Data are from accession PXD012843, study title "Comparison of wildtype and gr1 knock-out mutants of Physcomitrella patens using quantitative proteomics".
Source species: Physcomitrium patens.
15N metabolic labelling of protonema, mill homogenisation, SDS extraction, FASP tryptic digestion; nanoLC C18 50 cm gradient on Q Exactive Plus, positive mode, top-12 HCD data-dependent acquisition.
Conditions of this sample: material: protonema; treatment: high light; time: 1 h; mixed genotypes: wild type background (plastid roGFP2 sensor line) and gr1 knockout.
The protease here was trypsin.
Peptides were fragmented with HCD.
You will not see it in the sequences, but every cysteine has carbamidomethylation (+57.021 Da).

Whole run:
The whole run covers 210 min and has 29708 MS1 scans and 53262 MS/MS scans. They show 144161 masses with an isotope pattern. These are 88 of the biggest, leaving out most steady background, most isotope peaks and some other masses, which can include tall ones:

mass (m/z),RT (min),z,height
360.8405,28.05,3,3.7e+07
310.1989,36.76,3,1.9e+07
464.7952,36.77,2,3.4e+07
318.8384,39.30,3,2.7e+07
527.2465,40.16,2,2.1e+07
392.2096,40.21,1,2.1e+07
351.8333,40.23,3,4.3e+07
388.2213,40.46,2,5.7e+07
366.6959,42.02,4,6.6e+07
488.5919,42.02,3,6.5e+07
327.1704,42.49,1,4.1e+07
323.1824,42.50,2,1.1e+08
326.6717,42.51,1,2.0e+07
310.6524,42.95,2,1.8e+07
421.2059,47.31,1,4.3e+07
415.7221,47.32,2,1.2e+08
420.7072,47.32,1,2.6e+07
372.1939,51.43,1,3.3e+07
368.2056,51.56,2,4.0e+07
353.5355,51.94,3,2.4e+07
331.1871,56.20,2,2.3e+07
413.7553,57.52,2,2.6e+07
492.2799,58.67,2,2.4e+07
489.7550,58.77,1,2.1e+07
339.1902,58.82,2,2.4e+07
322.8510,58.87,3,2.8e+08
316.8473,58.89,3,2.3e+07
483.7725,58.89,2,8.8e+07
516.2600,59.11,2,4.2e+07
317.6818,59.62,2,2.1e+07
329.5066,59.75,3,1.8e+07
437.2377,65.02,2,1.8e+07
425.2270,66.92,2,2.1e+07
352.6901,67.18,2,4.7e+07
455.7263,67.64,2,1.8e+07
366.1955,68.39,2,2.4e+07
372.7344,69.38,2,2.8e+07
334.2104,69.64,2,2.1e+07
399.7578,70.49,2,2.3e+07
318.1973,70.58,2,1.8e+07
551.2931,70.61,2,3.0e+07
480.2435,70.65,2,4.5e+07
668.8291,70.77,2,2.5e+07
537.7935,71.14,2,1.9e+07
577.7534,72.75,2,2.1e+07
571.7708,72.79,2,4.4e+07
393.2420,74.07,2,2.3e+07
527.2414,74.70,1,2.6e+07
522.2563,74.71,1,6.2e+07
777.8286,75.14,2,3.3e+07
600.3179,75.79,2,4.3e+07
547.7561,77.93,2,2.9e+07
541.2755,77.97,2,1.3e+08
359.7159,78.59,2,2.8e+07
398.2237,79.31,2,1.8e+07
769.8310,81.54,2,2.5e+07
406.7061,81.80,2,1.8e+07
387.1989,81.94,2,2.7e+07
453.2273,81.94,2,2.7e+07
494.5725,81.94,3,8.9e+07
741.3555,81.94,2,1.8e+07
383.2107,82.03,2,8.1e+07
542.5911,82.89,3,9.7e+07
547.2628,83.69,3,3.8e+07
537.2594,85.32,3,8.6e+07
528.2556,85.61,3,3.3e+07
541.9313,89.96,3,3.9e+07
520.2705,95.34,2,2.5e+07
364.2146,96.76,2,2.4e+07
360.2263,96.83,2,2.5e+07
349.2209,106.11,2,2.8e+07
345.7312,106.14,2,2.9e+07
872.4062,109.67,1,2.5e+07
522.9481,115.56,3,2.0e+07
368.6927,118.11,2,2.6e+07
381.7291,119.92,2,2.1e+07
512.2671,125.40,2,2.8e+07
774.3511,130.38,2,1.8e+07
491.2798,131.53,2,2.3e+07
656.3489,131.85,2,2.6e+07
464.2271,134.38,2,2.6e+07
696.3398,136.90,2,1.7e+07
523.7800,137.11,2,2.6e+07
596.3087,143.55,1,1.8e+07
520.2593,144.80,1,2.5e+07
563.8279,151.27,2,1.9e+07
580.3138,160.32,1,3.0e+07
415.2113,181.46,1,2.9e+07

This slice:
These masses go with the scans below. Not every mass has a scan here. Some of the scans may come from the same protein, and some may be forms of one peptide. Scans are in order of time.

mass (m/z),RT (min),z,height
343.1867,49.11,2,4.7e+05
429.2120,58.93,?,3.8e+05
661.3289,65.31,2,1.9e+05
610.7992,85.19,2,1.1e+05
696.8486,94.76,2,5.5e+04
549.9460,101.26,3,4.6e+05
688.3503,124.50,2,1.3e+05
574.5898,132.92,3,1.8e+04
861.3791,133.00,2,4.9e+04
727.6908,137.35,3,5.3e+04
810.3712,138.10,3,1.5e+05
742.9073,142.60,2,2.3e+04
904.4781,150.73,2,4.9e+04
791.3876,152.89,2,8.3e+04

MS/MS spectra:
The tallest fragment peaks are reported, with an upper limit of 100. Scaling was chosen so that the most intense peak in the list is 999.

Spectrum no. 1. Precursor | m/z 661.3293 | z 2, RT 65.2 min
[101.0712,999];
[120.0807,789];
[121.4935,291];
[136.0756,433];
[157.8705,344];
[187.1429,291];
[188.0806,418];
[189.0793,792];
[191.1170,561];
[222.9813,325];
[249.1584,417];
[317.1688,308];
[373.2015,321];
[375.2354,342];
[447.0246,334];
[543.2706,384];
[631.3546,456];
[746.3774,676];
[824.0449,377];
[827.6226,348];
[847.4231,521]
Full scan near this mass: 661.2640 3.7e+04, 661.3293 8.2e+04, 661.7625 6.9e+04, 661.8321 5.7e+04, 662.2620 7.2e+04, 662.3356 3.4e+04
Fragment matches:
375.2354 y3 +LSR
631.3546 y6 +AGQ
746.3774 y7 +D
847.4231 y8 +T
543.2706 y10-H2O 2+
191.1170 a2
101.0712 imm(Q)
120.0807 imm(F)
Top hit: FAQQTDAGQLSR
Match probability: 90%
Close rivals: nothing close
Protein: Uncharacterized protein (LOC112289924, A0A7I4ACU3)

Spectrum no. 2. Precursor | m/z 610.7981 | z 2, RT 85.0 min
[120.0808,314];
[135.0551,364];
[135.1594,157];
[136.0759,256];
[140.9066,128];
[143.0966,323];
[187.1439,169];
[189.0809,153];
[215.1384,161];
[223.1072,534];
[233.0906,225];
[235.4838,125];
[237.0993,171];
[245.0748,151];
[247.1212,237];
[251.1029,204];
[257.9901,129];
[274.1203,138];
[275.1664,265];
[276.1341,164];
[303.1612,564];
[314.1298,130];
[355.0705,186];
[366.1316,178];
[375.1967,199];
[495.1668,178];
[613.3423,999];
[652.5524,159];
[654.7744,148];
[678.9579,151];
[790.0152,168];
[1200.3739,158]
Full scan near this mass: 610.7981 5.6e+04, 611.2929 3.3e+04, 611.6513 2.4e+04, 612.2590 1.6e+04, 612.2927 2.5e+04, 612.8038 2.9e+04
Fragment matches:
613.3423 y6
251.1029 b2 +SY
366.1316 b3 +D
495.1668 b4 +E
233.0906 b2-H2O
223.1072 a2
136.0759 imm(Y)
Top hit: SYDELPAAAQR
Match probability: 90%
Close rivals: nothing close
Protein: Adenylosuccinate synthetase 2, chloroplastic (PURA2, A9TIK2)

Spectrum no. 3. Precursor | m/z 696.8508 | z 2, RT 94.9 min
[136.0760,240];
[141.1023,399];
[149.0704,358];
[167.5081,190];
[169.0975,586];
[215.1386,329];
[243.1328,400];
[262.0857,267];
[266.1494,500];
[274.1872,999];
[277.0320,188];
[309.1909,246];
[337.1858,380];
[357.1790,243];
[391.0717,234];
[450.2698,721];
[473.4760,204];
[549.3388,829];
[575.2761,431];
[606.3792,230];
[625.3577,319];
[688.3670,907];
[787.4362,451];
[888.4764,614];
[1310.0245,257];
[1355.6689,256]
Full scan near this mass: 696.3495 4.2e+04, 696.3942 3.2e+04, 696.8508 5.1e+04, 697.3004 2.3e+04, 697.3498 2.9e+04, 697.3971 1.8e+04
Fragment matches:
274.1872 y2 +VR
575.2761 y5 +GED
688.3670 y6 +L
787.4362 y7 +V
888.4764 y8 +T
243.1328 b2 +IE
357.1790 b3 +N
215.1386 a2
262.0857 NM[+15.9949] internal
Top hit: IENM[+15.9949]TVLGEDVR at M+1
Match probability: 99%
Close rivals: nothing close
Protein: mannose-1-phosphate guanylyltransferase (LOC112285939, A9SSX9)

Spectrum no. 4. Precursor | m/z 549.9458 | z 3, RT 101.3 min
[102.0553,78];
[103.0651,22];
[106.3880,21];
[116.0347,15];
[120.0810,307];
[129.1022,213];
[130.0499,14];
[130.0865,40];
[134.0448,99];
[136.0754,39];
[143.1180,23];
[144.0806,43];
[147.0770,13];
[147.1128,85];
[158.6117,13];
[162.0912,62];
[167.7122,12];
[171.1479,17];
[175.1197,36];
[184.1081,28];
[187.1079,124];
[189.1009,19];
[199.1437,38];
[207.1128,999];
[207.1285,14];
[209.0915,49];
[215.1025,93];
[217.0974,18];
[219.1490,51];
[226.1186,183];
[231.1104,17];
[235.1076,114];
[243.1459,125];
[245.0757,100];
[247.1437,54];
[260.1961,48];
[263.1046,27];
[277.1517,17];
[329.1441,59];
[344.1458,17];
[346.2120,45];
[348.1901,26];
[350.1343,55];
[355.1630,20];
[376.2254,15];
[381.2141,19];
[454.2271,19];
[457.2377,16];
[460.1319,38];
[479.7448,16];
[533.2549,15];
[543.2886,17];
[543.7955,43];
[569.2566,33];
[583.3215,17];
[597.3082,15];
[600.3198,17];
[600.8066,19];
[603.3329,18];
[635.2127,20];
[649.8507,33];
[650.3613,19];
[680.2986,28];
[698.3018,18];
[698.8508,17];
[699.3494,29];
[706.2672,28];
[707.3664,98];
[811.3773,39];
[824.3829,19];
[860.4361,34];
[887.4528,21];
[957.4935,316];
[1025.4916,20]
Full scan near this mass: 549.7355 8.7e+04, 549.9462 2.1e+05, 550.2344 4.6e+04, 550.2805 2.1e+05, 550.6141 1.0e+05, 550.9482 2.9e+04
Fragment matches:
147.1128 y1 +K
260.1961 y2 +I
603.3329 y5 +VDE
860.4361 y8 +GAE
957.4935 y9 +P
543.2886 y10 2+ +K
600.3198 y11 2+ +N
649.8507 y12 2+ +V
707.3664 y13 2+ +D
235.1076 b2 +SF
350.1343 b3 +D
129.1022 y1-H2O
130.0865 y1-NH3
698.8508 y13-NH3 2+
217.0974 b2-H2O
207.1128 a2
187.1079 DV-CO internal
215.1025 DV internal
226.1186 PGA internal
243.1459 NK internal
245.0757 DE internal
263.1046 FD internal
329.1441 DVN internal
344.1458 EVD internal
355.1630 PGAE internal
454.2271 PGAEV internal
457.2377 DVNK internal
569.2566 PGAEVD internal
102.0553 imm(E)
120.0810 imm(F)
699.3494 y13-NH3 2+ iso1
Top hit: SFDVNKPGAEVDEIK
Match probability: 99%
Close rivals: nothing close
Protein: protein-synthesizing GTPase (LOC112284873, A9TD58)

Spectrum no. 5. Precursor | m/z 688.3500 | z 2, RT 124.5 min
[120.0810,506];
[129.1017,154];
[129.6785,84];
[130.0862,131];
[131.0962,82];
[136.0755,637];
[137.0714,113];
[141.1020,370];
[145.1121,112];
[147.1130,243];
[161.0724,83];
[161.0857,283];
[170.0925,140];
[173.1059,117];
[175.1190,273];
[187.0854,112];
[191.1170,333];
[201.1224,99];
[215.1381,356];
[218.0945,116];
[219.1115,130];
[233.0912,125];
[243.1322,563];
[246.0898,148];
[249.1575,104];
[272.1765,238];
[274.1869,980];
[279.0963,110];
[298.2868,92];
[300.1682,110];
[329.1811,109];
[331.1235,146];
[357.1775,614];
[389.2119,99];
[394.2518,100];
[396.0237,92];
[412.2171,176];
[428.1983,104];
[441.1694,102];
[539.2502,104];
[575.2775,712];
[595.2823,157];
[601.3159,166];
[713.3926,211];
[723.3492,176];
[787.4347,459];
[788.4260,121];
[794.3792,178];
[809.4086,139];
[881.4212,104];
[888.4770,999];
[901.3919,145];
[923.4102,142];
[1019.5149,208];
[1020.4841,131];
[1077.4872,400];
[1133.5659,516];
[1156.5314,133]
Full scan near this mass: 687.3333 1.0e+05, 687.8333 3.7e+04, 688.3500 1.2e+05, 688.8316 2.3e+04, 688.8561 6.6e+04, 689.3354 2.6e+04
Fragment matches:
175.1190 y1 +R
274.1869 y2 +V
389.2119 y3 +D
575.2775 y5 +GE
787.4347 y7 +VL
888.4770 y8 +T
1019.5149 y9 +M
1133.5659 y10 +N
243.1322 b2 +IE
357.1775 b3 +N
215.1381 a2
329.1811 a3
201.1224 TV internal
218.0945 NM-CO internal
246.0898 NM internal
Top hit: IENMTVLGEDVR
Match probability: 99%
Close rivals: nothing close
Protein: mannose-1-phosphate guanylyltransferase (LOC112285939, A9SSX9)

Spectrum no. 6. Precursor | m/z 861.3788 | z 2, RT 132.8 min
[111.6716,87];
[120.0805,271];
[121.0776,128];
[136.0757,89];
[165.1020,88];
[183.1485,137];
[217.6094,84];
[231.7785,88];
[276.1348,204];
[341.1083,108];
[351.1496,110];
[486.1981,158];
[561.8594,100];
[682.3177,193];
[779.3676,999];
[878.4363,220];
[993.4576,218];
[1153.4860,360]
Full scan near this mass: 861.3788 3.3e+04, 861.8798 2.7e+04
Fragment matches:
682.3177 y6
779.3676 y7 +P
878.4363 y8 +V
993.4576 y9 +D
1153.4860 y10 +C
341.1083 b3-H2O
486.1981 PLCD internal
136.0757 imm(Y)
Top hit: EDNPLCDVPGYESAR
Match probability: 90%
Close rivals: nothing close
Protein: protein-synthesizing GTPase (LOC112284873, A9TD58)

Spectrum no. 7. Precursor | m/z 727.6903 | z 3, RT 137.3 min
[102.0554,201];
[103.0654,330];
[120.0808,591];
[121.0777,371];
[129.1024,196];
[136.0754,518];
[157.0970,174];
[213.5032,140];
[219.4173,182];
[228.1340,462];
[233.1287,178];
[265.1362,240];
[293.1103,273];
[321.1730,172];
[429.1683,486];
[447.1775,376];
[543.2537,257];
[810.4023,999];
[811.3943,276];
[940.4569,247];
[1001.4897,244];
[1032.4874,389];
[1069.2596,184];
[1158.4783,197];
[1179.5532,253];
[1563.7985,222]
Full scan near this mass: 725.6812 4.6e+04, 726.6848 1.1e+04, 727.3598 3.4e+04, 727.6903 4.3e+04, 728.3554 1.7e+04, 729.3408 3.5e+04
Fragment matches:
1032.4874 y9
1179.5532 y10 +F
810.4023 y14 2+
940.4569 y16 2+ +PY
157.0970 b2 +VG
1001.4897 b10
543.2537 b6-H2O
129.1024 a2
102.0554 imm(E)
120.0808 imm(F)
136.0754 imm(Y)
Top hit: VGSGPYPTELFGEEGDELRK at M+1
Match probability: 90%
Close rivals: nothing close
Protein: Adenylosuccinate synthetase 2, chloroplastic (PURA2, A9TIK2)

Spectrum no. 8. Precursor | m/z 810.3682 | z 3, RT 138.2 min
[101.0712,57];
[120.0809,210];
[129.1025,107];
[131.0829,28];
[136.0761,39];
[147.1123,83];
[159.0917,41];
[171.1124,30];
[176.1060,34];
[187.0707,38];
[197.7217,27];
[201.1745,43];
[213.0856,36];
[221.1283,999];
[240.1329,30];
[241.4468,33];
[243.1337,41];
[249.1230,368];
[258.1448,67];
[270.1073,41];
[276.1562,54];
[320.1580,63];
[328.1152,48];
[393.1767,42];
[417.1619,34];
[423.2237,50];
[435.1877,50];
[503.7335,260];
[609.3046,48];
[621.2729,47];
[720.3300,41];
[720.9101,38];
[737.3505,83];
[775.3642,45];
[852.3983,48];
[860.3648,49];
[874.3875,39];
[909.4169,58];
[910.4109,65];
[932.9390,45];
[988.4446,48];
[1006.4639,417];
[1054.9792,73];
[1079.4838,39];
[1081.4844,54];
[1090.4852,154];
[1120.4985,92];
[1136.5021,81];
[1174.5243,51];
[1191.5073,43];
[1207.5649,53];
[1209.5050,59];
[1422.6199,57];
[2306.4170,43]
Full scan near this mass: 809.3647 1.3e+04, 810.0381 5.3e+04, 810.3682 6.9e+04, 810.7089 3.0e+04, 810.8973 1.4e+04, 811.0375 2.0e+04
Fragment matches:
147.1123 y1 +K
276.1562 y2 +E
423.2237 y3 +F
609.3046 y4 +W
737.3505 y5 +Q
852.3983 y6 +D
909.4169 y7 +G
1006.4639 y8 +P
503.7335 y8 2+
1120.4985 y9 +N
775.3642 y13 2+
932.9390 y16 2+ +TVD
1054.9792 y18 2+ +DE
1090.4852 y19 2+ +A
249.1230 b2 +TF
320.1580 b3 +A
435.1877 b4 +D
1209.5050 b11
1422.6199 b13 +VN
910.4109 b17 2+
129.1025 y1-H2O
258.1448 y2-H2O
720.3300 y5-NH3
988.4446 y8-H2O
1081.4844 y19-H2O 2+
1191.5073 b11-H2O
221.1283 a2
187.0707 AD internal
270.1073 PGD internal
417.1619 ADET internal
101.0712 imm(Q)
120.0809 imm(F)
159.0917 imm(W)
Top hit: TFADETVDKDSVNPGDQWFEK at M+1
Match probability: 99%
Close rivals: nothing close
Protein: Phosphotransferase (HXK1, Q6X271)

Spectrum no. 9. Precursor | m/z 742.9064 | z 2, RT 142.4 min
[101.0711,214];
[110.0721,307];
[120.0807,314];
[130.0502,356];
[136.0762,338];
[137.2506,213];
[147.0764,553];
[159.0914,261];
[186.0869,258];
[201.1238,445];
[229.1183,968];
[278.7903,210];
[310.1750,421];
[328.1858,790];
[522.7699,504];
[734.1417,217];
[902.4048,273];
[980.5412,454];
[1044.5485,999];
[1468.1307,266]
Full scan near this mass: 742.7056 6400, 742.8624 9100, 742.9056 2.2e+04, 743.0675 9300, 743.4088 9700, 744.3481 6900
Fragment matches:
1044.5485 y10
522.7699 y10 2+
229.1183 b2 +EV
328.1858 b3 +V
980.5412 y10-CH4SO
310.1750 b3-H2O
201.1238 a2
Top hit: EVVIPPELM[+15.9949]VGTGK
Match probability: 60%
Close rivals: nothing close
Protein: Phosphotransferase (HXK1, Q6X271), if the peptide is right

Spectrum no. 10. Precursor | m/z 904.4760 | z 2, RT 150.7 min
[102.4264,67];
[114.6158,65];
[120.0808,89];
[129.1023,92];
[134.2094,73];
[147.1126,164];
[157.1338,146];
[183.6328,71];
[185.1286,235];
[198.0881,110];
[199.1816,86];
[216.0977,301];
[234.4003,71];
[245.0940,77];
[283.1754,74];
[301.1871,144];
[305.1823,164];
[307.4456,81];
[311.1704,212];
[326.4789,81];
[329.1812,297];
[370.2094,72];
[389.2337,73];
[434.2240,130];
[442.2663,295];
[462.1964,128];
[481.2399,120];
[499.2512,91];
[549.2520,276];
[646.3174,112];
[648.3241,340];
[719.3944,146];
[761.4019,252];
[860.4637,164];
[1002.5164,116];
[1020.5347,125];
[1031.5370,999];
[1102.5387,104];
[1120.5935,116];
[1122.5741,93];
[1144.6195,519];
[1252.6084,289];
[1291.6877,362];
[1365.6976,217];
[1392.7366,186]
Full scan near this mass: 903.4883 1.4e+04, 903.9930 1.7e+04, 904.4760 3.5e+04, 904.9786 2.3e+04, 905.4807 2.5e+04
Fragment matches:
147.1126 y1 +K
305.1823 y3 +SA
434.2240 y4 +E
549.2520 y5 +D
648.3241 y6 +V
761.4019 y7 +I
860.4637 y8 +V
1031.5370 y10 +GN
1144.6195 y11 +L
1291.6877 y12 +F
1392.7366 y13 +T
185.1286 b2 +LA
329.1812 b4 +SG
129.1023 y1-H2O
311.1704 b4-H2O
499.2512 b6-H2O
646.3174 b7-H2O
157.1338 a2
301.1871 a4
198.0881 ASG-H2O internal
216.0977 ASG internal
120.0808 imm(F)
Top hit: LASGSTFLGNVIVDESAK
Match probability: 99%
Close rivals: nothing close
Protein: mannose-1-phosphate guanylyltransferase (LOC112285939, A9SSX9)

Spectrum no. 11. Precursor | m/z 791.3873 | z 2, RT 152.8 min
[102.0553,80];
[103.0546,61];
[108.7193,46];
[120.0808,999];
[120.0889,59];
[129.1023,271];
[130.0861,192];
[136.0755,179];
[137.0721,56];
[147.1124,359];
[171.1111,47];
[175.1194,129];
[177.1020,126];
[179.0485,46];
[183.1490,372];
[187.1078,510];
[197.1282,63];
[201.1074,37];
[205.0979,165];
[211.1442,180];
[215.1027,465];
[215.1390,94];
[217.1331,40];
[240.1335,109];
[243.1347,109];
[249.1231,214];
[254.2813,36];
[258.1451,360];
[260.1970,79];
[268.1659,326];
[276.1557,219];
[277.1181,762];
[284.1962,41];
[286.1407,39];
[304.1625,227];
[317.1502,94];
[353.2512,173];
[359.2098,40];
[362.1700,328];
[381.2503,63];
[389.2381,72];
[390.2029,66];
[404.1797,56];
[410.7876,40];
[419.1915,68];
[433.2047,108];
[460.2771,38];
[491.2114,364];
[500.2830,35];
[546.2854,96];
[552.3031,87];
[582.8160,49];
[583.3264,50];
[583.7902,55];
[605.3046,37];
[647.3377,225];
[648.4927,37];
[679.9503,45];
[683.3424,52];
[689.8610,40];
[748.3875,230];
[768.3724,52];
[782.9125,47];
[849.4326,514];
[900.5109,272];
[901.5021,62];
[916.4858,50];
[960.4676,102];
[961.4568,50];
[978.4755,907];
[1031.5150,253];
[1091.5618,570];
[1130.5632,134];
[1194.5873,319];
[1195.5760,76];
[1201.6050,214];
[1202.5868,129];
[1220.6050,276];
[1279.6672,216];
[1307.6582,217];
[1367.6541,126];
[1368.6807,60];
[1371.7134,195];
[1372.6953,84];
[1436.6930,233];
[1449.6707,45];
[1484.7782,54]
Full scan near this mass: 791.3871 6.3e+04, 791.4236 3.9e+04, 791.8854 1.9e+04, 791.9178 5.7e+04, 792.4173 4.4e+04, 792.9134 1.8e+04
Fragment matches:
175.1194 y1 +R
304.1625 y2 +E
433.2047 y3 +E
546.2854 y4 +L
647.3377 y5 +T
748.3875 y6 +T
849.4326 y7 +T
978.4755 y8 +E
1091.5618 y9 +I
1220.6050 y10 +E
215.1027 b2 +DV
362.1700 b3 +F
491.2114 b4 +E
960.4676 y8-H2O
961.4568 y8-NH3
1202.5868 y10-H2O
187.1078 a2
197.1282 TL-H2O internal
215.1390 TL internal
243.1347 EI internal
249.1231 FE-CO internal
277.1181 FE internal
390.2029 FEI internal
102.0553 imm(E)
120.0808 imm(F)
Top hit: DVFEIETTTLEER
Match probability: 99%
Close rivals: nothing close
Protein: Phosphotransferase (HXK1, Q6X271)

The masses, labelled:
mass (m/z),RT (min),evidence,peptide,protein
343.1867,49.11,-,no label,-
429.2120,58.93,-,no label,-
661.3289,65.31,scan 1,FAQQTDAGQLSR,Uncharacterized protein (A0A7I4ACU3)
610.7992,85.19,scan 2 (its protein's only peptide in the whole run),SYDELPAAAQR,PURA2 (rests on one peptide)
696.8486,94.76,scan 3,IENM[+15.9949]TVLGEDVR at M+1,mannose-1-phosphate guanylyltransferase (A9SSX9)
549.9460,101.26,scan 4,SFDVNKPGAEVDEIK,protein-synthesizing GTPase (A9TD58)
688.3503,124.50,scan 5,IENMTVLGEDVR,mannose-1-phosphate guanylyltransferase (A9SSX9)
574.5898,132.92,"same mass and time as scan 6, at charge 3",EDNPLCDVPGYESAR,protein-synthesizing GTPase (A9TD58)
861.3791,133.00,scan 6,EDNPLCDVPGYESAR,protein-synthesizing GTPase (A9TD58)
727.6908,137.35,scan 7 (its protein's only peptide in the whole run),VGSGPYPTELFGEEGDELRK at M+1,PURA2 (rests on one peptide)
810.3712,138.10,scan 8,TFADETVDKDSVNPGDQWFEK at M+1,HXK1
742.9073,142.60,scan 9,EVVIPPELM[+15.9949]VGTGK (uncertain),"HXK1, if the peptide is right"
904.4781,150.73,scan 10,LASGSTFLGNVIVDESAK,mannose-1-phosphate guanylyltransferase (A9SSX9)
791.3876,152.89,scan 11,DVFEIETTTLEER,HXK1

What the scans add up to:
- Scans 2 and 7: 2 peptides of Adenylosuccinate synthetase 2, chloroplastic (PURA2, A9TIK2). These scans cover residues 361-380 and 475-485 of its 514 residues.
- Scans 3, 5 and 10: 2 peptides of mannose-1-phosphate guanylyltransferase (LOC112285939, A9SSX9). These scans cover residues 245-262 and 321-332 of its 361 residues.
- Scans 4 and 6: 2 peptides of protein-synthesizing GTPase (LOC112284873, A9TD58). These scans cover residues 101-115 and 253-267 of its 463 residues.
- Scans 8 and 11: 2 peptides of Phosphotransferase (HXK1, Q6X271). These scans cover residues 315-335 and 399-411 of its 513 residues. Scan 9 may belong here too.